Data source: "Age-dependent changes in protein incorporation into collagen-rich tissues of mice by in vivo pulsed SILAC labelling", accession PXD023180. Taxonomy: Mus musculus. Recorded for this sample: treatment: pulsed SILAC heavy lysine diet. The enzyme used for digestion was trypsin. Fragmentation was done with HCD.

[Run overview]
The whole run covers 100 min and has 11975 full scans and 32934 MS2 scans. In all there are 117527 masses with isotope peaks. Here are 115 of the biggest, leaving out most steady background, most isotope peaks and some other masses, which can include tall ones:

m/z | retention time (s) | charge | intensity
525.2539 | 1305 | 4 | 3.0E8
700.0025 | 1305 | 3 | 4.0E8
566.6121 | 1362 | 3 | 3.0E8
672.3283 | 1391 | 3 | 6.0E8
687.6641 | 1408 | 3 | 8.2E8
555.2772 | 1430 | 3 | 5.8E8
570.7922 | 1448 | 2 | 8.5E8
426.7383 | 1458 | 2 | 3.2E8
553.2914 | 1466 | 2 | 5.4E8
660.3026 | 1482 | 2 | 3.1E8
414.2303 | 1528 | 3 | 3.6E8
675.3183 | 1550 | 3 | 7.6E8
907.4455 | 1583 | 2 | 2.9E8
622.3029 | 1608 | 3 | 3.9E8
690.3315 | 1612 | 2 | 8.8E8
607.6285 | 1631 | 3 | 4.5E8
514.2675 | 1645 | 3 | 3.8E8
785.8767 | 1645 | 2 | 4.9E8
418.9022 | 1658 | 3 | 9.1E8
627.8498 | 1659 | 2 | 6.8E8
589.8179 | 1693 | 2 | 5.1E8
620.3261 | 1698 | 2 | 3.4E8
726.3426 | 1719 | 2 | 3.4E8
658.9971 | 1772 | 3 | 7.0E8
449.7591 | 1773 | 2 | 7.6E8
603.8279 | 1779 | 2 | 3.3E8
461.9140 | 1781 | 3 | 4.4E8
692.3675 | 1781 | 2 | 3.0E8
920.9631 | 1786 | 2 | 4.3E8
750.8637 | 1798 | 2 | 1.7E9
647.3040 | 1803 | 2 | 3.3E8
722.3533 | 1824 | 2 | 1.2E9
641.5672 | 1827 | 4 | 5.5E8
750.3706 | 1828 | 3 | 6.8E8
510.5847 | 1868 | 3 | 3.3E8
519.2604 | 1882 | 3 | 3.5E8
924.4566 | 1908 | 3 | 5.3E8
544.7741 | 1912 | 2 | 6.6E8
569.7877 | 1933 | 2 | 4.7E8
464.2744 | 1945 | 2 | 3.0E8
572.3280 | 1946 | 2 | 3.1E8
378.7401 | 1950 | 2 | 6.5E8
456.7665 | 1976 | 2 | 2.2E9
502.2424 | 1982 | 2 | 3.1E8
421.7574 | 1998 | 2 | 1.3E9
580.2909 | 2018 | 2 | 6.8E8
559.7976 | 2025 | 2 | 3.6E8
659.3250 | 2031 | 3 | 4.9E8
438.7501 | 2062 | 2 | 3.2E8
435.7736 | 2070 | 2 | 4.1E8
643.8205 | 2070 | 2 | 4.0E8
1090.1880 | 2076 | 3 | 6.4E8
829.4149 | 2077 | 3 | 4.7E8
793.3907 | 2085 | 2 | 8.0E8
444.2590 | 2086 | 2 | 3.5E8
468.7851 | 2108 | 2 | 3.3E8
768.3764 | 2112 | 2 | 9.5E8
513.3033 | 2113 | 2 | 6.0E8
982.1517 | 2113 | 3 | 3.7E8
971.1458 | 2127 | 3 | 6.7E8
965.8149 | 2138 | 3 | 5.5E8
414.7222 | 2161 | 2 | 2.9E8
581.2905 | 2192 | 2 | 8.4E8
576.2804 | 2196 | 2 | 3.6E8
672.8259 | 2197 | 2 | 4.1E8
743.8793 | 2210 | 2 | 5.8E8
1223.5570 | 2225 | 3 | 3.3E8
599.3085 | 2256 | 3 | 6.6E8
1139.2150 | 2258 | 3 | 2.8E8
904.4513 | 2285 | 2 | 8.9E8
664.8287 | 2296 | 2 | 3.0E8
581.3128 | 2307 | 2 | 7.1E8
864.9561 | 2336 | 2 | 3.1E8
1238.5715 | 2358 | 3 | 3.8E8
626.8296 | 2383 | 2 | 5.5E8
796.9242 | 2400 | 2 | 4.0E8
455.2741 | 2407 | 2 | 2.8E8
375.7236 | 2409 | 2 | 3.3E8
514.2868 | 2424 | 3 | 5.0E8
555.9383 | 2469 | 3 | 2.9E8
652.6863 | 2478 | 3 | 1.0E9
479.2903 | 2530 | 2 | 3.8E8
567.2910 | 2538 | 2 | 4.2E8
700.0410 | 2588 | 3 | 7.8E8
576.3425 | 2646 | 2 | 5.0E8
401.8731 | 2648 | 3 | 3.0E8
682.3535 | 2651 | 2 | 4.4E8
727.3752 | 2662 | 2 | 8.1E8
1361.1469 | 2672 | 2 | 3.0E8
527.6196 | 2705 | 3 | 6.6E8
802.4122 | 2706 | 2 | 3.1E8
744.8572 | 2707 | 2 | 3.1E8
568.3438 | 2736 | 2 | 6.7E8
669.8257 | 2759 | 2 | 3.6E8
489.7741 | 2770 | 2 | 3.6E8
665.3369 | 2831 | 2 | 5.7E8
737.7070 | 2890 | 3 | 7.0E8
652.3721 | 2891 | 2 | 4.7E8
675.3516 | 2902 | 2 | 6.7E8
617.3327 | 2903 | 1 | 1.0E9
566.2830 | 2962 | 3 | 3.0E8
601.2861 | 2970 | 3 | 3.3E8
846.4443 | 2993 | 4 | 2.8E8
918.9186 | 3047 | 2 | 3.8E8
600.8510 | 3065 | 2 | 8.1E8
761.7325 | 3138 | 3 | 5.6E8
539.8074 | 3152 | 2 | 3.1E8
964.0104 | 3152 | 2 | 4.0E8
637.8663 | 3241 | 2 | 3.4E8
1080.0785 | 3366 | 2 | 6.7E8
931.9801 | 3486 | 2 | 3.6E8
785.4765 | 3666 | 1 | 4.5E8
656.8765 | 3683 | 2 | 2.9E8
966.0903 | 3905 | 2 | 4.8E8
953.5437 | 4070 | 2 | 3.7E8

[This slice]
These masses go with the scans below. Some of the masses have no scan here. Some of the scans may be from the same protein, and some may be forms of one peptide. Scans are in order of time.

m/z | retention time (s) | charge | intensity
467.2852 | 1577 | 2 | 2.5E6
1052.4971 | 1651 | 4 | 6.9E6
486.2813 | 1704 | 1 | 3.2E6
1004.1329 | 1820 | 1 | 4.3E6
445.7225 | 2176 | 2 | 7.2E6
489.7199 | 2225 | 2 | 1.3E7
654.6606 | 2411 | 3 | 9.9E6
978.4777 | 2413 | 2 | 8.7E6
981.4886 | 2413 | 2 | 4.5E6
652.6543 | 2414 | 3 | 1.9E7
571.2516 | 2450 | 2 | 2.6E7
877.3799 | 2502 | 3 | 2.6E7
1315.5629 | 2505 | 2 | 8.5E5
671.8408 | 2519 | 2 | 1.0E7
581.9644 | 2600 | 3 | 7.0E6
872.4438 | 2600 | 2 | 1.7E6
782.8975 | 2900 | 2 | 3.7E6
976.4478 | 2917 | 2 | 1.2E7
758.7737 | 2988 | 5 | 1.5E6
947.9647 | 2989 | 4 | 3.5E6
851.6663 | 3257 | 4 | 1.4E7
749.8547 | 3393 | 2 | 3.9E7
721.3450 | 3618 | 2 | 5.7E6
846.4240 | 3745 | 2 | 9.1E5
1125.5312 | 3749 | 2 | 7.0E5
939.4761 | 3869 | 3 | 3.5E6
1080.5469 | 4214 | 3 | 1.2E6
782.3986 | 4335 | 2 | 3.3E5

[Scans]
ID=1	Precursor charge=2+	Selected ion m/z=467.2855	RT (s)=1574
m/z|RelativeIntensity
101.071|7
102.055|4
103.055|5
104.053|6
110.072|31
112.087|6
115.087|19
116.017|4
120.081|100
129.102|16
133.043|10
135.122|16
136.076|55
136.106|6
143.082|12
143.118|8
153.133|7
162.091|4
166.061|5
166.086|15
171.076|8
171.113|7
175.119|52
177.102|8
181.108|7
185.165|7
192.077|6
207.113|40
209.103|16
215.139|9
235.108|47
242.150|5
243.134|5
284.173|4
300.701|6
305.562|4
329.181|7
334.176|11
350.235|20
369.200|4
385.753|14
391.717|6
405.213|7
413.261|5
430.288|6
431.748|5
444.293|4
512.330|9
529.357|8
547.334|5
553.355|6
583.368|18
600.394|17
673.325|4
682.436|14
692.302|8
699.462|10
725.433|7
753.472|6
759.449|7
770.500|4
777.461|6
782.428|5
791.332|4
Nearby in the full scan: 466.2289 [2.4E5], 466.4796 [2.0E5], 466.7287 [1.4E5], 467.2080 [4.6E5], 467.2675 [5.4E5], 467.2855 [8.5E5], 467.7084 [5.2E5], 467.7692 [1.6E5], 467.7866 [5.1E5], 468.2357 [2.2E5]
Leading candidate: YAVAVVRR (99%)
Ion assignments:
112.087,imm. R-NH3
136.076,imm. Y
143.118,int. AV-CO
171.113,int. AV
175.119,y_1
207.113,a_2
235.108,b_2
242.150,int. AVA
300.701,y_5 2+
334.176,b_3
350.235,y_6 2+
385.753,y_7 2+
405.213,b_4
413.261,y_3-NH3
430.288,y_3
512.330,y_4-NH3
529.357,y_4
583.368,y_5-NH3
600.394,y_5
682.436,y_6-NH3
699.462,y_6
753.472,y_7-NH3
759.449,b_7
770.500,y_7

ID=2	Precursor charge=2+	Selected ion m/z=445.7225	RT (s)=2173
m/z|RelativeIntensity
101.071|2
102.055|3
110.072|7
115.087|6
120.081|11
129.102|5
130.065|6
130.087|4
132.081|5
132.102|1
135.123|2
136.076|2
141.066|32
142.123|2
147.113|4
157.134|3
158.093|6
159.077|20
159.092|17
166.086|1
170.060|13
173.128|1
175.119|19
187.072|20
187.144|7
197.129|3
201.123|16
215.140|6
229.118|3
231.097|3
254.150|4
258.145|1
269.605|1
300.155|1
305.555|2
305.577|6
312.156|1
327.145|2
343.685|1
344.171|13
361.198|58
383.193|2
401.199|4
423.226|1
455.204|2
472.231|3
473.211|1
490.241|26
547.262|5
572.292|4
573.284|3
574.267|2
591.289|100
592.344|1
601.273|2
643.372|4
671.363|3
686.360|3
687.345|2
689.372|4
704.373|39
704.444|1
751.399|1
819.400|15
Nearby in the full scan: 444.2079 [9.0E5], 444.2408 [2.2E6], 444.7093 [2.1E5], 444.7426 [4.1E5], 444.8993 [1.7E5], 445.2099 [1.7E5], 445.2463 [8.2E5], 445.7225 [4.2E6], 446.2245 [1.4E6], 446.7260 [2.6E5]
Leading candidate: ADITEWR (99%)
Ion assignments:
102.055,imm. E
158.093,y_1-NH3
159.077,a_2
159.092,imm. W
175.119,y_1
187.072,b_2
187.144,int. IT-CO
197.129,int. IT-H2O
201.123,int. DI-CO
215.140,int. IT
229.118,int. DI
231.097,int. TE
300.155,b_3
343.685,y_5-H2O 2+
344.171,y_2-NH3
361.198,y_2
383.193,b_4-H2O
401.199,b_4
472.231,y_3-H2O
473.211,y_3-NH3
490.241,y_3
573.284,y_4-H2O
574.267,y_4-NH3
591.289,y_4
686.360,y_5-H2O
687.345,y_5-NH3
704.373,y_5
819.400,y_6

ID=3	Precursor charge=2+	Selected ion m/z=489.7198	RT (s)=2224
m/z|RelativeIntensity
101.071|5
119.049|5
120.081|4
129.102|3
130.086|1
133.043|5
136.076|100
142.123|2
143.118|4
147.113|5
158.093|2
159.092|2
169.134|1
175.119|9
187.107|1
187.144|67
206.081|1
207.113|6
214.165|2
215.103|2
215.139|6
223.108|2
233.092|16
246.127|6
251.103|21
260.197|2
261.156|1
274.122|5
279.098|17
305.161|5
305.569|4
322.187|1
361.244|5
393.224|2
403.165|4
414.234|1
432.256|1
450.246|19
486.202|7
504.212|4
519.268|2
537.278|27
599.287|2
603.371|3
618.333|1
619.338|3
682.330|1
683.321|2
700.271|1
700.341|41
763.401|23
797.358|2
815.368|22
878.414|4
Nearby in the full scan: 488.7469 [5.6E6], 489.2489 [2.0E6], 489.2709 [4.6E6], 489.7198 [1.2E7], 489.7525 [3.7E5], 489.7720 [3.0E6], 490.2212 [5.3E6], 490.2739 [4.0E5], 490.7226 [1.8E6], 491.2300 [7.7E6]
Leading candidate: YDYSGAFR (99%)
Ion assignments:
120.081,imm. F
136.076,imm. Y
158.093,y_1-NH3
175.119,y_1
251.103,a_2
279.098,b_2
305.161,y_2-NH3
322.187,y_2
393.224,y_3
450.246,y_4
519.268,y_5-H2O
537.278,y_5
682.330,y_6-H2O
683.321,y_6-NH3
700.341,y_6
797.358,y_7-H2O
815.368,y_7

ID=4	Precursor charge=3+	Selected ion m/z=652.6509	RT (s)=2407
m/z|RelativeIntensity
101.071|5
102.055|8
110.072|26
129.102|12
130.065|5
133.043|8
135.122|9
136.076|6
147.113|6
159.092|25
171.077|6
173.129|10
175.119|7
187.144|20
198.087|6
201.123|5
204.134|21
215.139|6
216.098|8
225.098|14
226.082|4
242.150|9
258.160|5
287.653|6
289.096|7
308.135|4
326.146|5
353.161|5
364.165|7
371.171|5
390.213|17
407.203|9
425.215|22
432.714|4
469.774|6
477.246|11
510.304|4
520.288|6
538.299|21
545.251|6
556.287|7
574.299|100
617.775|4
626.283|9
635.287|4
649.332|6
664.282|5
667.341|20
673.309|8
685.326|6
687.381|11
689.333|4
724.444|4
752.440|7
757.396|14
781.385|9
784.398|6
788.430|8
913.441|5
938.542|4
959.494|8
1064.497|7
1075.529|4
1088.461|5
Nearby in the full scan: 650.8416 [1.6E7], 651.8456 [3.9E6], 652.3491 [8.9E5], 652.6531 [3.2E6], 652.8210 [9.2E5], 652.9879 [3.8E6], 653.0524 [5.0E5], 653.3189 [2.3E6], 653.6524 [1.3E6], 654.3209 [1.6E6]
Leading candidate: HSTVLENTDGNTLPSWGK (99%)
Ion assignments:
102.055,imm. E
110.072,imm. H
129.102,y_1-H2O
147.113,y_1
159.092,imm. W
173.129,int. TV-CO
187.144,int. TL-CO
198.087,int. NT-H2O
201.123,int. TV
204.134,y_2
215.139,int. TL
216.098,int. NT
225.098,b_2
287.653,y_5 2+
308.135,b_3-H2O
326.146,b_3
353.161,int. PSW-H2O
371.171,int. PSW
390.213,y_3
407.203,b_4-H2O
425.215,b_4
432.714,b_8-H2O 2+
477.246,y_4
510.304,a_5
520.288,b_5-H2O
538.299,b_5
556.287,y_5-H2O
574.299,y_5
626.283,b_12-H2O 2+
635.287,b_12 2+
649.332,b_6-H2O
667.341,b_6
687.381,y_6
781.385,b_7
788.430,y_7
959.494,y_9

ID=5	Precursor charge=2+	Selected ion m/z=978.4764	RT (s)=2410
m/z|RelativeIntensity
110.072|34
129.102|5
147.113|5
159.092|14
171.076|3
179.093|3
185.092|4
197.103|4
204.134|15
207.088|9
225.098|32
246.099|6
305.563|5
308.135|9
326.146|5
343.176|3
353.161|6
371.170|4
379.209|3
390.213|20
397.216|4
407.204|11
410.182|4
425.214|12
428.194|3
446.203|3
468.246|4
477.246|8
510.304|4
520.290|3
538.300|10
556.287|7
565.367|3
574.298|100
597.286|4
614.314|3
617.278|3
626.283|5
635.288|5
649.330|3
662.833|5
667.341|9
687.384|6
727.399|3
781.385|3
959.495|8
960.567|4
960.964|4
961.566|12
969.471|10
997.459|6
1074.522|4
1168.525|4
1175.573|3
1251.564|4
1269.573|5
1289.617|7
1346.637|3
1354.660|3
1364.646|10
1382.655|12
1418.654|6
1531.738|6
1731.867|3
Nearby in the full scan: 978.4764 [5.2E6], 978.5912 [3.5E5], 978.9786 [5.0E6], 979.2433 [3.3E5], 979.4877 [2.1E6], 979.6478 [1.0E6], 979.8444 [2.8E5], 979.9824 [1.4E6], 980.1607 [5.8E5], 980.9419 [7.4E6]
Same neutral mass as scan 4, in a different charge state and at about the same time. Recurring here: that scan's b_12 2+, y_1, y_2, y_3, y_4, y_5, y_6 and y_9.
Leading candidate: HSTVLENTDGNTLPSWGK (99%)
Ion assignments:
110.072,imm. H
129.102,y_1-H2O
147.113,y_1
159.092,imm. W
185.092,int. PS
197.103,a_2
204.134,y_2
207.088,b_2-H2O
225.098,b_2
308.135,b_3-H2O
326.146,b_3
353.161,int. PSW-H2O
371.170,int. PSW
390.213,y_3
397.216,a_4
407.204,b_4-H2O
425.214,b_4
428.194,int. PSWG
477.246,y_4
510.304,a_5
520.290,b_5-H2O
538.300,b_5
556.287,y_5-H2O
574.298,y_5
626.283,b_12-H2O 2+
635.288,b_12 2+
649.330,b_6-H2O
667.341,b_6
687.384,y_6
781.385,b_7
959.495,y_9
969.471,parent-H2O 2+
997.459,b_9
1074.522,y_10
1168.525,b_11
1175.573,y_11
1251.564,b_12-H2O
1269.573,b_12
1289.617,y_12
1354.660,a_13
1364.646,b_13-H2O
1382.655,b_13
1418.654,y_13
1531.738,y_14
1731.867,y_16

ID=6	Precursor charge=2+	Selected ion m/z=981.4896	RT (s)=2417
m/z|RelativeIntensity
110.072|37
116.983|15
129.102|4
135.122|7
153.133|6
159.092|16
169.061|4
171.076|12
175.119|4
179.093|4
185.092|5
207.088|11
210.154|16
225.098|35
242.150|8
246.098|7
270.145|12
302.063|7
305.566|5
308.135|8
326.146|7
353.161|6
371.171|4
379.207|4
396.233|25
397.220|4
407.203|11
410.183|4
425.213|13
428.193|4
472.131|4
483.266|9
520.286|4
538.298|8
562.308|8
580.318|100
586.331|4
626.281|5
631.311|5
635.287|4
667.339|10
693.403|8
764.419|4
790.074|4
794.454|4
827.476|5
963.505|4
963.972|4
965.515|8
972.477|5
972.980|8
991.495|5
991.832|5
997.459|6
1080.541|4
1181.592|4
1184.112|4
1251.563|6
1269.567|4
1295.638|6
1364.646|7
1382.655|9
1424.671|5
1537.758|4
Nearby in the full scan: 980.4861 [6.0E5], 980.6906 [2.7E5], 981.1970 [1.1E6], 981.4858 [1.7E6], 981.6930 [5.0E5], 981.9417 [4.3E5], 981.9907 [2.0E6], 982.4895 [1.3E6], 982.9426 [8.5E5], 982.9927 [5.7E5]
Against scan 5, the neutral mass is about 6.03 Da heavier. The peaks in common include scan 5's b_3, b_4, b_5, b_6, b_9, b_12, b_12 2+ and b_13. Moved by the same mass: scan 5's y_2 to 210.154, y_3 to 396.233, y_4 to 483.266, y_5 to 580.318, y_6 to 693.403.
Leading candidate: HSTVLENTDGNTLPSWGK(+6.02) (99%)
Ion assignments:
110.072,imm. H
135.122,y_1-H2O
153.133,y_1
159.092,imm. W
185.092,int. PS
207.088,b_2-H2O
210.154,y_2
225.098,b_2
308.135,b_3-H2O
326.146,b_3
353.161,int. PSW-H2O
371.171,int. PSW
379.207,y_3-NH3
396.233,y_3
397.220,a_4
407.203,b_4-H2O
425.213,b_4
428.193,int. PSWG
483.266,y_4
520.286,b_5-H2O
538.298,b_5
562.308,y_5-H2O
580.318,y_5
626.281,b_12-H2O 2+
635.287,b_12 2+
667.339,b_6
693.403,y_6
794.454,y_7
965.515,y_9
972.477,parent-H2O 2+
972.980,parent-NH3 2+
997.459,b_9
1080.541,y_10
1181.592,y_11
1251.563,b_12-H2O
1269.567,b_12
1295.638,y_12
1364.646,b_13-H2O
1382.655,b_13
1424.671,y_13
1537.758,y_14

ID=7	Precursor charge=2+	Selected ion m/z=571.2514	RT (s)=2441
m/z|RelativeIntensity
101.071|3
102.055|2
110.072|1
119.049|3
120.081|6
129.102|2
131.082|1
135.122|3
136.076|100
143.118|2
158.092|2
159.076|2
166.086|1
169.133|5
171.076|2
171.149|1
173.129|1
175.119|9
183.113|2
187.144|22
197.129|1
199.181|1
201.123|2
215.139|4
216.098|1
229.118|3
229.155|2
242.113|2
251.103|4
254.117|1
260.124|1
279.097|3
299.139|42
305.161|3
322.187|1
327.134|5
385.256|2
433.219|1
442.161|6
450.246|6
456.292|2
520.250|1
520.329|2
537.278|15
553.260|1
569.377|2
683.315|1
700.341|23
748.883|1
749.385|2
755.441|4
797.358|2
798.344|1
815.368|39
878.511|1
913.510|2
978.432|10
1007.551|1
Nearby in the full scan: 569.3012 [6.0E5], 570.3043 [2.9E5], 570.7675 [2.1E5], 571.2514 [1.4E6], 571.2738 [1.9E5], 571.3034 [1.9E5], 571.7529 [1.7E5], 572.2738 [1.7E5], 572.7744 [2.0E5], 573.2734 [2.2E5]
Against scan 3, the neutral mass is about 163.06 Da heavier. Recurring here: scan 3's y_1, y_2, y_4, y_5, y_6 and y_7. Shifted by that mass: scan 3's b_2 to 442.161 (b_3 here).
Leading candidate: YYDYSGAFR (99%)
Ion assignments:
120.081,imm. F
136.076,imm. Y
158.092,y_1-NH3
175.119,y_1
216.098,int. SGA
251.103,int. YS
279.097,int. YD
299.139,a_2
305.161,y_2-NH3
322.187,y_2
327.134,b_2
433.219,y_4-NH3
442.161,b_3
450.246,y_4
520.250,y_5-NH3
537.278,y_5
683.315,y_6-NH3
700.341,y_6
797.358,y_7-H2O
798.344,y_7-NH3
815.368,y_7
978.432,y_8

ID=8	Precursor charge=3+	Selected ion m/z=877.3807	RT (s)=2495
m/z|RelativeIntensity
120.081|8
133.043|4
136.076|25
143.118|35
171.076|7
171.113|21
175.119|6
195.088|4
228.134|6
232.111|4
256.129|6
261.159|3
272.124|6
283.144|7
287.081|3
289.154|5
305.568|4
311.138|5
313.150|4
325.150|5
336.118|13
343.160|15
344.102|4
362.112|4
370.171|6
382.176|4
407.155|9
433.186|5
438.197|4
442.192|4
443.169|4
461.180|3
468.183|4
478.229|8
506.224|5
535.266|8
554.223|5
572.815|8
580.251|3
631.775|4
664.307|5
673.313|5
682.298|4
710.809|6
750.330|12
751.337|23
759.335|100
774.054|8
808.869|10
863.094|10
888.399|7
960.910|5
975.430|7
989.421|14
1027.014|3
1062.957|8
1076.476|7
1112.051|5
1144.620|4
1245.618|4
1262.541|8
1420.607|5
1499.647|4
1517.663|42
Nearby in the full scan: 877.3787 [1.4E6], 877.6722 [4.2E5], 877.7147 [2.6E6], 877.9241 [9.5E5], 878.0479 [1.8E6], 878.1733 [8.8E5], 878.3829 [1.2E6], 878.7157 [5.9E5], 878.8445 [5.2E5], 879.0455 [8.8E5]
Leading candidate: AVGDYFGGSC(+57.02)VPGTGETSHSESLC(+57.02)R (99%)
Ion assignments:
120.081,imm. F
133.043,imm. C(cam)
136.076,imm. Y
143.118,a_2
171.113,b_2
175.119,y_1
228.134,b_3
256.129,int. PGT
272.124,int. VGD
283.144,int. YF-CO
311.138,int. YF
313.150,int. PGTG
325.150,b_4-H2O
336.118,int. GDY
343.160,b_4
362.112,int. GGSC(+57.02)
442.192,int. PGTGE
478.229,a_5
506.224,b_5
535.266,y_4
631.775,y_11 2+
664.307,y_5
682.298,y_12 2+
710.809,y_13 2+
750.330,y_14-H2O 2+
751.337,y_6
759.335,y_14 2+
808.869,y_15 2+
888.399,y_7
960.910,y_18 2+
975.430,y_8
989.421,y_19 2+
1062.957,y_20 2+
1076.476,y_9
1262.541,y_11
1420.607,y_13
1499.647,y_14-H2O
1517.663,y_14

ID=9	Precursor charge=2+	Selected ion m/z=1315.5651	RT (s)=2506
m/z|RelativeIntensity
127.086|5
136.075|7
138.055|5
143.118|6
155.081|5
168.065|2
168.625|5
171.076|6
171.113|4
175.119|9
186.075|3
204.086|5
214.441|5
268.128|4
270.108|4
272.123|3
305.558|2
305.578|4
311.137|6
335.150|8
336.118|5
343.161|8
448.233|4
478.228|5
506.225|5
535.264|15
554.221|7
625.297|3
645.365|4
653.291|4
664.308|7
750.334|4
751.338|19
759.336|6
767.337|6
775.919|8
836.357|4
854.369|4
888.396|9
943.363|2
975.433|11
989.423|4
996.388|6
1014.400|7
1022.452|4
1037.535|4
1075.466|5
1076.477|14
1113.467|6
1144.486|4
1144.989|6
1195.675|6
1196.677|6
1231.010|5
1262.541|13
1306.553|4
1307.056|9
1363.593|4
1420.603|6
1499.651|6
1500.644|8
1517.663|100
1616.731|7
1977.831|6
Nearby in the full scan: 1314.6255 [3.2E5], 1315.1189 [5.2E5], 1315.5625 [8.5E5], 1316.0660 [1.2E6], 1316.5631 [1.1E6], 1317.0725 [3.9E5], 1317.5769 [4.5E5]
Same neutral mass as scan 8, in a different charge state and at about the same time. The peaks in common include that scan's y_7, y_8, y_9, y_11, y_13, y_14, y_14 2+ and y_19 2+.
Leading candidate: AVGDYFGGSC(+57.02)VPGTGETSHSESLC(+57.02)R (99%)
Ion assignments:
127.086,int. PG-CO
136.075,imm. Y
143.118,a_2
155.081,int. PG
171.113,b_2
175.119,y_1
272.123,int. VGD
311.137,int. YF
335.150,y_2
336.118,int. GDY
343.161,b_4
448.233,y_3
478.228,a_5
506.225,b_5
535.264,y_4
625.297,a_6
653.291,b_6
664.308,y_5
750.334,y_14-H2O 2+
751.338,y_6
759.336,y_14 2+
767.337,b_8
836.357,b_9-H2O
854.369,b_9
888.396,y_7
975.433,y_8
989.423,y_19 2+
996.388,b_10-H2O
1014.400,b_10
1076.477,y_9
1113.467,b_11
1144.486,y_21 2+
1144.989,y_21 2+ 13C
1262.541,y_11
1306.553,parent-H2O 2+
1307.056,parent-NH3 2+
1363.593,y_12
1420.603,y_13
1499.651,y_14-H2O
1500.644,y_14-NH3
1517.663,y_14
1616.731,y_15
1977.831,y_19

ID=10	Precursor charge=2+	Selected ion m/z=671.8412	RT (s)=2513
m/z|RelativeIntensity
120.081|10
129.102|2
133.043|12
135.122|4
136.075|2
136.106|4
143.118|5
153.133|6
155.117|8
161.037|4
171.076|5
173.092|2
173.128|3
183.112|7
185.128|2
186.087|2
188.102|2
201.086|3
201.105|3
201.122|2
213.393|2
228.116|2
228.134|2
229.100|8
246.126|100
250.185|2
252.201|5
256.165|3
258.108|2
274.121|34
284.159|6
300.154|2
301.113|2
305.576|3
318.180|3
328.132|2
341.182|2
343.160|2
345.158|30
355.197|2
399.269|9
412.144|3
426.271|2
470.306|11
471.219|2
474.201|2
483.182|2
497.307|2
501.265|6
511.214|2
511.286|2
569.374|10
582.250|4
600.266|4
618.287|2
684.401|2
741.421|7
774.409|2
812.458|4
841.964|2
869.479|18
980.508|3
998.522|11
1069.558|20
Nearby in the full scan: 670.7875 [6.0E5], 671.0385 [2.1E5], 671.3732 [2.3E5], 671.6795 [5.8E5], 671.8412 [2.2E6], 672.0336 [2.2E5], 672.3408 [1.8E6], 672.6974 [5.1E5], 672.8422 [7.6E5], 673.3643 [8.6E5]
Leading candidate: C(+57.02)LAEGAGDVAFVK(+6.02) (99%)
Ion assignments:
120.081,imm. F
133.043,a_1
135.122,y_1-H2O
136.106,y_1-NH3
153.133,y_1
173.092,int. AE-CO
185.128,int. LA
186.087,int. GAG
201.086,int. AE
246.126,a_2
252.201,y_2
258.108,int. AEG
274.121,b_2
301.113,int. GAGD
318.180,int. VAF
343.160,int. AGDV
345.158,b_3
399.269,y_3
470.306,y_4
474.201,b_4
569.374,y_5
684.401,y_6
741.421,y_7
812.458,y_8
869.479,y_9
980.508,y_10-H2O
998.522,y_10
1069.558,y_11

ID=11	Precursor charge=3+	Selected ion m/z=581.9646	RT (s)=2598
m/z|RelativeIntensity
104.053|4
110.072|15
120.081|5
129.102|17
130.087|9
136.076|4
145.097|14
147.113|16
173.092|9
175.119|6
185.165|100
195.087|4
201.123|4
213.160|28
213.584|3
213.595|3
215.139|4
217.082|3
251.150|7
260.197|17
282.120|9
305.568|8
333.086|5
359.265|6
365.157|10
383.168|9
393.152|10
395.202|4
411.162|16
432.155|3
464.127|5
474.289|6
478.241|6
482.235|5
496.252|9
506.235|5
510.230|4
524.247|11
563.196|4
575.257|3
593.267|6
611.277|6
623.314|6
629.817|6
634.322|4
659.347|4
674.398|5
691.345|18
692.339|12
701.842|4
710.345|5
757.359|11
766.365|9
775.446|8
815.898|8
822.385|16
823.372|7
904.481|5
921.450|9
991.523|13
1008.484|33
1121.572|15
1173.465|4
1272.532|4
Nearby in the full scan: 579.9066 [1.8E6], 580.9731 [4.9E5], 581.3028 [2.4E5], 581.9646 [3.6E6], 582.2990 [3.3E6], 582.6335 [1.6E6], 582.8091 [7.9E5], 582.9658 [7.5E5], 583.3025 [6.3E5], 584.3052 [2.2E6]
Leading candidate: LVESGHLSVMGC(+57.02)DVLK (99%)
Ion assignments:
104.053,imm. M
110.072,imm. H
129.102,y_1-H2O
130.087,y_1-NH3
147.113,y_1
185.165,a_2
195.087,int. GH
201.123,int. LS
213.160,b_2
217.082,int. ES
251.150,int. HL
260.197,y_2
282.120,int. SGH
333.086,int. GC(+57.02)D
359.265,y_3
395.202,int. SGHL
411.162,int. ESGH
432.155,int. GC(+57.02)DV
464.127,int. MGC(+57.02)D
474.289,y_4
623.314,b_6
629.817,y_11 2+
634.322,y_5
691.345,y_6
701.842,y_13 2+
757.359,y_14-H2O 2+
766.365,y_14 2+
815.898,y_15 2+
822.385,y_7
904.481,b_9-H2O
921.450,y_8
1008.484,y_9
1121.572,y_10

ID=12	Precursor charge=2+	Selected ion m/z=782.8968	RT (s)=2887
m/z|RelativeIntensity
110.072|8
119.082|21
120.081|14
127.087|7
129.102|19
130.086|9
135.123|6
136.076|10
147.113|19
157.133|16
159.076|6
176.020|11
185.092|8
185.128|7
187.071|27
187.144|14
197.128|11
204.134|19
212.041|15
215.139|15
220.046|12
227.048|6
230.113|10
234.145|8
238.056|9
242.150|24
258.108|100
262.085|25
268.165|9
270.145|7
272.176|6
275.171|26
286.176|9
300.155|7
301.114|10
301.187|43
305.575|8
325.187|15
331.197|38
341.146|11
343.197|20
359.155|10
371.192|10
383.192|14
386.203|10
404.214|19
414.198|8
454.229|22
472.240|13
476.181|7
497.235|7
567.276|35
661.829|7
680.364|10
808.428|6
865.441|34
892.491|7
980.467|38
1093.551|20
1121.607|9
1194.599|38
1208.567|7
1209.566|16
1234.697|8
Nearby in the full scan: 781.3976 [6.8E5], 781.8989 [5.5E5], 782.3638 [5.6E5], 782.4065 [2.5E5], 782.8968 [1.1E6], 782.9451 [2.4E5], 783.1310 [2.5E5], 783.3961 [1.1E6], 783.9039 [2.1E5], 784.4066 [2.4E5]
Leading candidate: ADAITLDGGAIYEAGK (99%)
Ion assignments:
129.102,y_1-H2O
130.086,y_1-NH3
136.076,imm. Y
147.113,y_1
157.133,int. AI-CO
159.076,a_2
185.128,int. AI
187.071,b_2
187.144,int. IT-CO
197.128,int. IT-H2O
204.134,y_2
215.139,int. IT
230.113,a_3
242.150,int. GAI
258.108,b_3
268.165,int. AIT-H2O
275.171,y_3
286.176,int. AIT
300.155,int. DAI
301.114,int. DGGA
343.197,a_4
371.192,b_4
386.203,y_4-H2O
404.214,y_4
454.229,b_5-H2O
472.240,b_5
567.276,y_5
680.364,y_6
865.441,y_9
980.467,y_10
1093.551,y_11
1194.599,y_12

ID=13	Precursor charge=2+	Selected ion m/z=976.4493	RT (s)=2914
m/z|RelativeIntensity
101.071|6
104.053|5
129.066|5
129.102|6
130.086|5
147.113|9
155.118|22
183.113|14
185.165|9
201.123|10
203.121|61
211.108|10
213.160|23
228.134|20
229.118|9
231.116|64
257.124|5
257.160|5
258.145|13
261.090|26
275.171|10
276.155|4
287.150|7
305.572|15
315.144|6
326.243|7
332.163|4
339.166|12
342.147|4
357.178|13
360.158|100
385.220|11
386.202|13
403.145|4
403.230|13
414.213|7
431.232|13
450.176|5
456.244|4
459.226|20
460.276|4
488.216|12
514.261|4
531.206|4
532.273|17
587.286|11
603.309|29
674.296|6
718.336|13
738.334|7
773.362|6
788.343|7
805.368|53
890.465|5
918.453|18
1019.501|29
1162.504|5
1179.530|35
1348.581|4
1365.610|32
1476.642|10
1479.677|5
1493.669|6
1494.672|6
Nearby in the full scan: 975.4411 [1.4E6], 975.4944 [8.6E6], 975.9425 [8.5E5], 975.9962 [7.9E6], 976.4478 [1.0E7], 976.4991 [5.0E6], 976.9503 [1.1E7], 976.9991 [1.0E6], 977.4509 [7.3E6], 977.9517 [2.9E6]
Leading candidate: VMEVQWC(+57.02)TISDAEQQK (99%)
Ion assignments:
101.071,imm. Q
104.053,imm. M
129.102,y_1-H2O
130.086,y_1-NH3
147.113,y_1
183.113,int. IS-H2O
201.123,int. IS
203.121,a_2
211.108,int. EV-H2O
228.134,int. VQ
229.118,int. EV
231.116,b_2
257.124,int. QQ
257.160,y_2-H2O
258.145,y_2-NH3
261.090,int. ME
275.171,y_2
287.150,int. QW-CO
315.144,int. QW
332.163,a_3
339.166,int. EVQ-H2O
342.147,b_3-H2O
357.178,int. EVQ
360.158,b_3
385.220,y_3-H2O
386.202,y_3-NH3
403.145,int. SDAE
403.230,y_3
414.213,int. VQW
431.232,a_4
459.226,b_4
488.216,int. MEVQ
514.261,y_4-H2O
532.273,y_4
587.286,b_5
603.309,y_5
718.336,y_6
738.334,y_12-H2O 2+
773.362,b_6
788.343,y_7-NH3
805.368,y_7
918.453,y_8
1019.501,y_9
1162.504,y_10-NH3
1179.530,y_10
1348.581,y_11-NH3
1365.610,y_11
1476.642,y_12-NH3
1493.669,y_12
1494.672,y_12 13C

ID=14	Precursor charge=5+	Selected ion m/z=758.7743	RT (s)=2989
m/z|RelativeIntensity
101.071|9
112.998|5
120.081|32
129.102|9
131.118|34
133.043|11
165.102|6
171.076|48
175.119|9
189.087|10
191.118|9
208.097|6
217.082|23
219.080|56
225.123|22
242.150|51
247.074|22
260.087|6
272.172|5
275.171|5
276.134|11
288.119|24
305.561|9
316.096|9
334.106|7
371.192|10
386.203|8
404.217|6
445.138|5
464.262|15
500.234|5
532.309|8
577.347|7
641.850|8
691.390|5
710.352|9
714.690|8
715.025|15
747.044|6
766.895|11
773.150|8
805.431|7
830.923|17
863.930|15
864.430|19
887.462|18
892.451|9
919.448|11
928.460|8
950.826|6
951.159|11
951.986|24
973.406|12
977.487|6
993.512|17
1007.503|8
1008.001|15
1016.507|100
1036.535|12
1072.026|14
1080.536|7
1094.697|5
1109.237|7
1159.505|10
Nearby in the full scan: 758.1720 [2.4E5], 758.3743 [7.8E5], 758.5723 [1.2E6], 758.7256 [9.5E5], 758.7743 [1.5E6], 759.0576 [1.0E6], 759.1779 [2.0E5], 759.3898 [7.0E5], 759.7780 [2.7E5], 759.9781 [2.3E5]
Leading candidate: DMSEAFQGAGIRPSLLC(+57.02)VQGNSADHC(+57.02)VQLIKEQK via the M+3 peak (85%)
Ion assignments:
101.071,imm. Q
120.081,imm. F
129.102,y_1-H2O
133.043,imm. C(cam)
219.080,a_2
242.150,int. AGI
247.074,b_2
275.171,y_2
288.119,int. SEA
316.096,b_3-H2O
334.106,b_3
386.203,y_3-H2O
404.217,y_3
445.138,b_4-H2O
532.309,y_4
641.850,y_10 2+
863.930,y_15 2+
864.430,y_15 2+ 13C
919.448,y_16-NH3 2+
950.826,y_25 3+
951.159,y_25 3+ 13C
977.487,y_17 2+
993.512,y_27 3+

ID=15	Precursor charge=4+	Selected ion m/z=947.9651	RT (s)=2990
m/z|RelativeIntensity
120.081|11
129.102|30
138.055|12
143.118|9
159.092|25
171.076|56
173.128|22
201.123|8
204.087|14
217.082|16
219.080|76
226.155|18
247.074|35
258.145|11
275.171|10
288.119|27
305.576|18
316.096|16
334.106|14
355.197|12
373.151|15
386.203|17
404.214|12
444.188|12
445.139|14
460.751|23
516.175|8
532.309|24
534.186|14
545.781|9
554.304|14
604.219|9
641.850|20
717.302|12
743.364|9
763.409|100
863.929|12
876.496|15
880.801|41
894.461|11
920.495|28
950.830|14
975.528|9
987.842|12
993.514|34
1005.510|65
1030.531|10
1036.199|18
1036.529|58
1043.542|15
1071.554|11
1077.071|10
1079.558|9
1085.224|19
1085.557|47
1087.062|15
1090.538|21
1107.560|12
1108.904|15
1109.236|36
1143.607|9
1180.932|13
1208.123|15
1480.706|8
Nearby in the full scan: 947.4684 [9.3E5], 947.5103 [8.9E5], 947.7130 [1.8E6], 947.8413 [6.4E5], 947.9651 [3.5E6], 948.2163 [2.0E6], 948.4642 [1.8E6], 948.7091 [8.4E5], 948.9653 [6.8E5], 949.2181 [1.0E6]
Leading candidate: DMSEAFQGAGIRPSLLC(+57.02)VQGNSADHC(+57.02)VQLIKEQK via the M+2 peak (85%)
Ion assignments:
120.081,imm. F
129.102,y_1-H2O
219.080,a_2
247.074,b_2
258.145,y_2-NH3
275.171,y_2
288.119,int. SEA
316.096,b_3-H2O
334.106,b_3
386.203,y_3-H2O
404.214,y_3
445.139,b_4-H2O
516.175,b_5-H2O
532.309,y_4
534.186,b_5
641.850,y_10 2+
863.929,y_15 2+
950.830,y_25 3+
993.514,y_27 3+
1036.199,y_28 3+
1036.529,y_28 3+ 13C
1085.224,y_29 3+
1085.557,y_29 3+ 13C
1108.904,y_30 3+
1109.236,y_30 3+ 13C
1180.932,y_32 3+

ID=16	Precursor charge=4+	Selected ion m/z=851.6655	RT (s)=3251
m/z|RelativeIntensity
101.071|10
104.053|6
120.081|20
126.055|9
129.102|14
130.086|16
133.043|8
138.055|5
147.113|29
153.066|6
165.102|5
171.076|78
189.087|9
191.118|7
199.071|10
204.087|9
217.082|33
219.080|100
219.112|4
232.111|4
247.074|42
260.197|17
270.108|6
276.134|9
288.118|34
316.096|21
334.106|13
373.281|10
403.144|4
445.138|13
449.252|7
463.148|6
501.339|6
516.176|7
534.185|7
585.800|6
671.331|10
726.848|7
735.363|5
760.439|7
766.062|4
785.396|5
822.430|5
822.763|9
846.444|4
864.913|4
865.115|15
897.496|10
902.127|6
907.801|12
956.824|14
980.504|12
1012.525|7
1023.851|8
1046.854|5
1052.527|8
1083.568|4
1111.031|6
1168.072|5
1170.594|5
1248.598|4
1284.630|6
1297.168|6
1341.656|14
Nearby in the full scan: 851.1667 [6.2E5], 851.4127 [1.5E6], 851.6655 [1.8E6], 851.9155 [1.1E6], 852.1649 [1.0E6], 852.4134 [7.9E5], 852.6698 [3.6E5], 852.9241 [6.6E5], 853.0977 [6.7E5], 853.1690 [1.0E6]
Leading candidate: DMSEAFQGAGIRPSLLC(+57.02)VQGNSADHC(+57.02)VQLIK via the M+2 peak (95%)
Ion assignments:
101.071,imm. Q
104.053,imm. M
120.081,imm. F
129.102,y_1-H2O
130.086,y_1-NH3
133.043,imm. C(cam)
147.113,y_1
189.087,int. SE-CO
191.118,int. AF-CO
199.071,int. SE-H2O
217.082,int. SE
219.080,a_2
219.112,int. AF
247.074,b_2
260.197,y_2
270.108,int. SEA-H2O
276.134,int. FQ
288.118,int. SEA
316.096,b_3-H2O
334.106,b_3
373.281,y_3
445.138,b_4-H2O
449.252,y_7 2+
463.148,b_4
501.339,y_4
516.176,b_5-H2O
534.185,b_5
585.800,y_10 2+
671.331,y_12 2+
726.848,y_13-NH3 2+
735.363,y_13 2+
760.439,y_6
822.430,y_22 3+
822.763,y_22 3+ 13C
864.913,y_15 2+
865.115,y_24 3+
897.496,y_7
907.801,y_25 3+
956.824,y_26 3+
980.504,y_27 3+
1012.525,y_8
1052.527,y_29 3+
1083.568,y_9
1170.594,y_10
1284.630,y_11
1297.168,y_24 2+
1341.656,y_12

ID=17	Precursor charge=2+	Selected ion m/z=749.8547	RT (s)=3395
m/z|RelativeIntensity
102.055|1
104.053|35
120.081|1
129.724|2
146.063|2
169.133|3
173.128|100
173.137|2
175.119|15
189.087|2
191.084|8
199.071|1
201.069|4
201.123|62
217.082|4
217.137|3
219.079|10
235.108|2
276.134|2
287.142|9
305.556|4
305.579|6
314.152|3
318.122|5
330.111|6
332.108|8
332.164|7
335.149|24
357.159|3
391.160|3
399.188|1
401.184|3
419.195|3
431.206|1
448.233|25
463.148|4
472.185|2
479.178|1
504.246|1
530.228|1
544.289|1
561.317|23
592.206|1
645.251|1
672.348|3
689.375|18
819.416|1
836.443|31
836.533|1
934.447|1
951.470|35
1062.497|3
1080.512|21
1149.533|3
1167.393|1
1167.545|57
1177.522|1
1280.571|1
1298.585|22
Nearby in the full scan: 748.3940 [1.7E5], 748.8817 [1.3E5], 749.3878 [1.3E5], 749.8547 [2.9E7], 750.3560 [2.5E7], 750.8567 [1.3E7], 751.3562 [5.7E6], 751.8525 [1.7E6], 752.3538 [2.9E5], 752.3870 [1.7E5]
Leading candidate: SLMSEDFQLLC(+57.02)R (99%)
Ion assignments:
102.055,imm. E
104.053,imm. M
120.081,imm. F
173.128,a_2
175.119,y_1
189.087,int. SE-CO
191.084,int. MS-CO
199.071,int. SE-H2O
201.069,int. MS-H2O
201.123,b_2
217.082,int. SE
219.079,int. MS
276.134,int. FQ
314.152,b_3-H2O
318.122,y_2-NH3
332.108,int. SED
332.164,b_3
335.149,y_2
391.160,int. DFQ
401.184,b_4-H2O
419.195,b_4
431.206,y_3-NH3
448.233,y_3
463.148,int. MSED
479.178,int. SEDF
504.246,int. DFQL
530.228,b_5-H2O
544.289,y_4-NH3
561.317,y_4
645.251,b_6-H2O
672.348,y_5-NH3
689.375,y_5
819.416,y_6-NH3
836.443,y_6
934.447,y_7-NH3
951.470,y_7
1062.497,y_8-H2O
1080.512,y_8
1149.533,y_9-H2O
1167.545,y_9
1280.571,y_10-H2O
1298.585,y_10

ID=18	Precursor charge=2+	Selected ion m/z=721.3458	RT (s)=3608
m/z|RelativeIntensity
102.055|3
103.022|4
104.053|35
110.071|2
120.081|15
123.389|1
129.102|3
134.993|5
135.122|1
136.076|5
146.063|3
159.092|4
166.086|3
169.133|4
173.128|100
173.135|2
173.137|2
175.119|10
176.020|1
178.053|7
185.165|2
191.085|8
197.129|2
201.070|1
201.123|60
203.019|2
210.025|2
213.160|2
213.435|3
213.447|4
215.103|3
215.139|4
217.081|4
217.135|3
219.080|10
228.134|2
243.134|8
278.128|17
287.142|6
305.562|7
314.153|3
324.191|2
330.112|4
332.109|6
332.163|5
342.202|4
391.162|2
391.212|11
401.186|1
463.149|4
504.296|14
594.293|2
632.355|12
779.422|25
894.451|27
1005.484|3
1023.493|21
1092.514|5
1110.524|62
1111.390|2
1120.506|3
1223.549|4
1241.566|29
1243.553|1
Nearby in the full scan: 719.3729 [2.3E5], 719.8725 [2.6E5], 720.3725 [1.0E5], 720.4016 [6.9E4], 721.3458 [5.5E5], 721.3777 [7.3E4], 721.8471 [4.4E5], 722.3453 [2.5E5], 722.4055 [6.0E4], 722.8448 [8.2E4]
Against scan 17, the neutral mass is about 57.02 Da lighter. Shared peaks include scan 17's b_2, b_3 and y_1. Moved by the same mass: scan 17's y_2 to 278.128, y_3 to 391.212, y_4 to 504.296, y_5 to 632.355, y_6 to 779.422.
Leading candidate: SLMSEDFQLLCR (99%)
Ion assignments:
102.055,imm. E
104.053,imm. M
120.081,imm. F
173.128,a_2
175.119,y_1
191.085,int. MS-CO
201.070,int. MS-H2O
201.123,b_2
217.081,int. SE
219.080,int. MS
278.128,y_2
314.153,b_3-H2O
332.109,int. SED
332.163,b_3
391.162,int. DFQ
391.212,y_3
401.186,b_4-H2O
463.149,int. MSED
504.296,y_4
632.355,y_5
779.422,y_6
894.451,y_7
1005.484,y_8-H2O
1023.493,y_8
1092.514,y_9-H2O
1110.524,y_9
1223.549,y_10-H2O
1241.566,y_10

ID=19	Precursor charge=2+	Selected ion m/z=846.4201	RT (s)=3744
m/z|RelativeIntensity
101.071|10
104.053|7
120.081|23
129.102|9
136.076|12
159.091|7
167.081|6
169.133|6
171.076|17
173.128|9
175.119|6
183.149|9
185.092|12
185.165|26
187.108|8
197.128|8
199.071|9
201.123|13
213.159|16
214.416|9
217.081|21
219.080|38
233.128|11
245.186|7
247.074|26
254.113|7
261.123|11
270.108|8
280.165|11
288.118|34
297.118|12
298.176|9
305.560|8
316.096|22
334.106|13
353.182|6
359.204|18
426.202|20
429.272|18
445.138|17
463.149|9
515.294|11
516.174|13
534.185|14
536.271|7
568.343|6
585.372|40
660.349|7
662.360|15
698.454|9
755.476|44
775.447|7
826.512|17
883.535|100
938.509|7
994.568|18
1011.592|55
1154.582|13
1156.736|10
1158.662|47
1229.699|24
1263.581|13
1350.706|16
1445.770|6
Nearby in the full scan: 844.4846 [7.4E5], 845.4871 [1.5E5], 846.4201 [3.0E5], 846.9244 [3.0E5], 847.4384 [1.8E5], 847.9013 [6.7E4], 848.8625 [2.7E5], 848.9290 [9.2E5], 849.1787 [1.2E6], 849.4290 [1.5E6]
Leading candidate: DMSEAFQGAGIRPSLL (90%)
Ion assignments:
101.071,imm. Q
104.053,imm. M
120.081,imm. F
167.081,int. PS-H2O
173.128,int. SL-CO
185.092,int. PS
199.071,int. SE-H2O
201.123,int. SL
217.081,int. SE
219.080,a_2
245.186,y_2
247.074,b_2
270.108,int. SEA-H2O
280.165,int. PSL-H2O
288.118,int. SEA
298.176,int. PSL
316.096,b_3-H2O
334.106,b_3
429.272,y_4
445.138,b_4-H2O
463.149,b_4
516.174,b_5-H2O
534.185,b_5
568.343,y_5-NH3
585.372,y_5
698.454,y_6
755.476,y_7
826.512,y_8
883.535,y_9
994.568,y_10-NH3
1011.592,y_10
1158.662,y_11
1229.699,y_12
1263.581,b_12
1445.770,y_14

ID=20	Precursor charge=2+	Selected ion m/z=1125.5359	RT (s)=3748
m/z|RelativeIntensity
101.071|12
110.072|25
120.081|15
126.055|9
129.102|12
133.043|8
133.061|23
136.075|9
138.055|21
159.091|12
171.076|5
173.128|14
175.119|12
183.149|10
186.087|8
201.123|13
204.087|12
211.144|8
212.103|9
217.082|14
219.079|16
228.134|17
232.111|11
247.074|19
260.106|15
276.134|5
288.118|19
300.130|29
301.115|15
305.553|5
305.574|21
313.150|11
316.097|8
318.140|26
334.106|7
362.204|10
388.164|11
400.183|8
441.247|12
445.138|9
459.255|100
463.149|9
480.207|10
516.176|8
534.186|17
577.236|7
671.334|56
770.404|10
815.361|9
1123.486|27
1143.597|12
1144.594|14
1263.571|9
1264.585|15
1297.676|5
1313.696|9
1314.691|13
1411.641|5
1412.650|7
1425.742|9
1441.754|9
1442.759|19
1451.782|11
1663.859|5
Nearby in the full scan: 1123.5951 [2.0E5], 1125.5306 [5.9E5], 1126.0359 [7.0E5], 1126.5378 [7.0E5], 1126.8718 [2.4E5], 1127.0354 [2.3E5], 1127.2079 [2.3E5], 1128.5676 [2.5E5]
Compared with scan 19, this peptide measures about 558.23 Da heavier. Recurring here: scan 19's b_2, b_3, b_4, b_5 and b_12. Shifted by that mass: that scan's y_5 to 1143.597 (y_10 here), y_7 to 1313.696 (y_12 here), y_9 to 1441.754 (y_14 here).
Leading candidate: DMSEAFQGAGIRPSLLC(+57.02)VQGN (99%)
Ion assignments:
101.071,imm. Q
120.081,imm. F
133.043,imm. C(cam)
133.061,y_1
186.087,int. GAG
219.079,a_2
247.074,b_2
288.118,int. SEA
300.130,y_3-H2O
301.115,y_3-NH3
316.097,b_3-H2O
318.140,y_3
334.106,b_3
388.164,int. C(+57.02)VQ
400.183,y_4-NH3
445.138,b_4-H2O
463.149,b_4
516.176,b_5-H2O
534.186,b_5
577.236,y_5
1143.597,y_10
1144.594,y_10 13C
1263.571,b_12
1313.696,y_12
1314.691,y_12 13C
1441.754,y_14

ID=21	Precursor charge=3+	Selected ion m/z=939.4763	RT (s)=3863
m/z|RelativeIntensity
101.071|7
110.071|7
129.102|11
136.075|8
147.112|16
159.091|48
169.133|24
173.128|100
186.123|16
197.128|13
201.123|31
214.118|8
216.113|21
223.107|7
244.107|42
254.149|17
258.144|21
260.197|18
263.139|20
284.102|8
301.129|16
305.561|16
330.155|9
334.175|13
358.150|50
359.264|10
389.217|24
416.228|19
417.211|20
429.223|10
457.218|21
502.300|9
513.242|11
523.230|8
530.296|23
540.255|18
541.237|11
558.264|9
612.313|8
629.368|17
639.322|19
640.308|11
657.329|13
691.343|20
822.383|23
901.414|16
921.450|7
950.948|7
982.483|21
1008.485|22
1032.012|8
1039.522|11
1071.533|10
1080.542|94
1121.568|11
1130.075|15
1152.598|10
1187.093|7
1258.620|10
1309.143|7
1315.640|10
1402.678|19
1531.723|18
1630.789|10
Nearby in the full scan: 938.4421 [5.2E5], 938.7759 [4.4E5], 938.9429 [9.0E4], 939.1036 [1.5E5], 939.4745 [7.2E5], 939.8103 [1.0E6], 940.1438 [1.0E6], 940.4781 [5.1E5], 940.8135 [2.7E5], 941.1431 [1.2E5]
Against scan 11, this peptide measures about 1072.54 Da heavier. Recurring here: scan 11's y_1, y_2, y_3, y_6, y_7, y_8, y_9 and y_10.
Leading candidate: TVGWNVPVGYLVESGHLSVMGC(+57.02)DVLK (99%)
Ion assignments:
110.071,imm. H
129.102,y_1-H2O
136.075,imm. Y
147.112,y_1
159.091,imm. W
169.133,int. VP-CO
173.128,a_2
186.123,int. NV-CO
197.128,int. VP
201.123,b_2
214.118,int. NV
216.113,int. GW-CO
244.107,int. GW
254.149,int. PVG
258.144,b_3
260.197,y_2
301.129,int. WN
334.175,int. GYL
358.150,int. GWN
359.264,y_3
417.211,int. PVGY
457.218,int. VGWN
530.296,int. PVGYL
540.255,b_5-H2O
541.237,b_5-NH3
558.264,b_5
629.368,int. PVGYLV
639.322,b_6-H2O
640.308,b_6-NH3
657.329,b_6
691.343,y_6
822.383,y_7
921.450,y_8
982.483,y_18 2+
1008.485,y_9
1032.012,y_19 2+
1071.533,y_20-H2O 2+
1080.542,y_20 2+
1121.568,y_10
1130.075,y_21 2+
1187.093,y_22 2+
1258.620,y_11
1315.640,y_12
1402.678,y_13
1531.723,y_14
1630.789,y_15

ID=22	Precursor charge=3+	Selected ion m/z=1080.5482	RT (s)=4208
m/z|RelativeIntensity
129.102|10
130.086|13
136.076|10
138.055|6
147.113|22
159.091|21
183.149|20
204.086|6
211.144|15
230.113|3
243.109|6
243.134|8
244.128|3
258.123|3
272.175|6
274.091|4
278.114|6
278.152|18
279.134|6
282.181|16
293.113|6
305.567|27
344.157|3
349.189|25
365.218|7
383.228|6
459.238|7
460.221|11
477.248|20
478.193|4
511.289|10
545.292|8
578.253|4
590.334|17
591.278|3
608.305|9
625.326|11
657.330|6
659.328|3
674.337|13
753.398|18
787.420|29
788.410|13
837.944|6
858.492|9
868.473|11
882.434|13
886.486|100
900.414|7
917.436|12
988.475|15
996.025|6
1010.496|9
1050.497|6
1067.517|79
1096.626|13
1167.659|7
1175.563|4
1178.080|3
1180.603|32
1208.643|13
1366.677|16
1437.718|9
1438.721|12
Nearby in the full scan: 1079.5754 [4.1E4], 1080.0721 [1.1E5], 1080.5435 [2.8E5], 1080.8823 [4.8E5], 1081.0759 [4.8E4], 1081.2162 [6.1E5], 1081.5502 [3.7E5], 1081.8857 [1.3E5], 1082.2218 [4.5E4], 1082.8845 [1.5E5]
Leading candidate: KDSTLELVPIATQNYEAWLGQEYLQAMK (99%)
Ion assignments:
129.102,y_1-H2O
130.086,y_1-NH3
136.076,imm. Y
147.113,y_1
159.091,imm. W
183.149,int. PI-CO
211.144,int. PI
230.113,int. TQ
243.109,int. QN
243.134,int. LE
244.128,b_2
258.123,int. AW
278.114,int. NY
278.152,y_2
282.181,int. PIA
293.113,int. YE
344.157,int. TQN
349.189,y_3
383.228,int. PIAT
459.238,y_4-H2O
460.221,y_4-NH3
477.248,y_4
478.193,int. NYEA
511.289,int. PIATQ
545.292,b_5
590.334,y_5
625.326,int. PIATQN
674.337,b_6
753.398,y_6
787.420,b_7
858.492,a_8
868.473,b_8-H2O
882.434,y_7
886.486,b_8
1010.496,y_8
1050.497,y_9-NH3
1067.517,y_9
1096.626,b_10
1167.659,b_11
1180.603,y_10
1366.677,y_11
1437.718,y_12
1438.721,y_12 13C

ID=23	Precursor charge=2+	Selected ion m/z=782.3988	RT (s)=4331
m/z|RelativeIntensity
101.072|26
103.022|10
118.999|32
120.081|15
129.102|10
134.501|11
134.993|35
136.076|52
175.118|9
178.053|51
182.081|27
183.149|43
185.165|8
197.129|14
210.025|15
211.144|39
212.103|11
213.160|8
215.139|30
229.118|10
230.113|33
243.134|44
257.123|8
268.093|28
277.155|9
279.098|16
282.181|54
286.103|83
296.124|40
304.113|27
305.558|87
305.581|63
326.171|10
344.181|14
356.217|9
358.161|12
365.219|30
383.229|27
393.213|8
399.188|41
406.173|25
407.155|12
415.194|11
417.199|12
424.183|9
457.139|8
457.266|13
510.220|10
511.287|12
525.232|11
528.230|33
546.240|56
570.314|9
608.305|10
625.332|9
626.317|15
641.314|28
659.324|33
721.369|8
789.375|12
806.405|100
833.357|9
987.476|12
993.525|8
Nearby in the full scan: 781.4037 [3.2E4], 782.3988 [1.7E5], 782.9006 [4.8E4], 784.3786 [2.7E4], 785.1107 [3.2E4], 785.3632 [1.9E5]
Leading candidate: DSTLELVPIATQNY (99%)
Ion assignments:
101.072,imm. Q
136.076,imm. Y
182.081,y_1
279.098,y_2-NH3
282.181,int. PIA
286.103,b_3-H2O
296.124,y_2
304.113,b_3
326.171,int. TLE-H2O
344.181,int. TLE
356.217,int. LEL
383.229,int. PIAT
399.188,b_4-H2O
406.173,y_3-H2O
407.155,y_3-NH3
415.194,int. ATQN
417.199,b_4
424.183,y_3
457.266,int. TLEL
511.287,int. PIATQ
525.232,y_4
528.230,b_5-H2O
546.240,b_5
625.332,int. PIATQN
641.314,b_6-H2O
659.324,b_6
789.375,y_7-NH3
806.405,y_7

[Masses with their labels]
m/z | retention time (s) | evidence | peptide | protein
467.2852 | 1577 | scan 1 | YAVAVVRR | Meltf
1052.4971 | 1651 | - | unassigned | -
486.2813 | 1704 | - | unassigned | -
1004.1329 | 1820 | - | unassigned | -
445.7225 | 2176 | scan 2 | ADITEWR | Meltf
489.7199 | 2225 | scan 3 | YDYSGAFR | Meltf
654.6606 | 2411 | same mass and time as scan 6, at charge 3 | HSTVLENTDGNTLPSWGK(+6.02) | Meltf
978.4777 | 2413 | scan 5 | HSTVLENTDGNTLPSWGK | Meltf
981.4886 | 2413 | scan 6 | HSTVLENTDGNTLPSWGK(+6.02) | Meltf
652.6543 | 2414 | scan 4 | HSTVLENTDGNTLPSWGK | Meltf
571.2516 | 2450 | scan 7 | YYDYSGAFR | Meltf
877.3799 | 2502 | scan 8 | AVGDYFGGSC(+57.02)VPGTGETSHSESLC(+57.02)R | Meltf
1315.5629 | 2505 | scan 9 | AVGDYFGGSC(+57.02)VPGTGETSHSESLC(+57.02)R | Meltf
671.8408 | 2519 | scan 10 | C(+57.02)LAEGAGDVAFVK(+6.02) | Meltf
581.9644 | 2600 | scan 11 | LVESGHLSVMGC(+57.02)DVLK | Meltf
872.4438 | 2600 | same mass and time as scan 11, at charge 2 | LVESGHLSVMGC(+57.02)DVLK | Meltf
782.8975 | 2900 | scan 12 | ADAITLDGGAIYEAGK | Meltf
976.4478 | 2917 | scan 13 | VMEVQWC(+57.02)TISDAEQQK | Meltf
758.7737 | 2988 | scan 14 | DMSEAFQGAGIRPSLLC(+57.02)VQGNSADHC(+57.02)VQLIKEQK via the M+3 peak | Meltf
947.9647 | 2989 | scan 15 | DMSEAFQGAGIRPSLLC(+57.02)VQGNSADHC(+57.02)VQLIKEQK via the M+2 peak | Meltf
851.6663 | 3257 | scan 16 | DMSEAFQGAGIRPSLLC(+57.02)VQGNSADHC(+57.02)VQLIK via the M+2 peak | Meltf
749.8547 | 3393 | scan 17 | SLMSEDFQLLC(+57.02)R | Meltf
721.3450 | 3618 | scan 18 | SLMSEDFQLLCR | Meltf
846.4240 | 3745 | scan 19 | DMSEAFQGAGIRPSLL | Meltf
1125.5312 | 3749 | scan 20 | DMSEAFQGAGIRPSLLC(+57.02)VQGN | Meltf
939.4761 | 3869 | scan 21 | TVGWNVPVGYLVESGHLSVMGC(+57.02)DVLK | Meltf
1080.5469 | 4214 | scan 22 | KDSTLELVPIATQNYEAWLGQEYLQAMK | Meltf
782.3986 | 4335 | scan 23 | DSTLELVPIATQNY | Meltf

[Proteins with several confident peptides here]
- Scans 1, 2, 3, 4, 5, 6, 7, 8, 9, 10, 11, 12, 13, 14, 15, 16, 17, 18, 19, 20, 21, 22 and 23: 18 peptides of Melanotransferrin (Meltf, Q9R0R1). These scans cover residues 20-35, 38-87, 108-115, 137-187, 207-258, 263-269 and 326-353 of its 738 residues.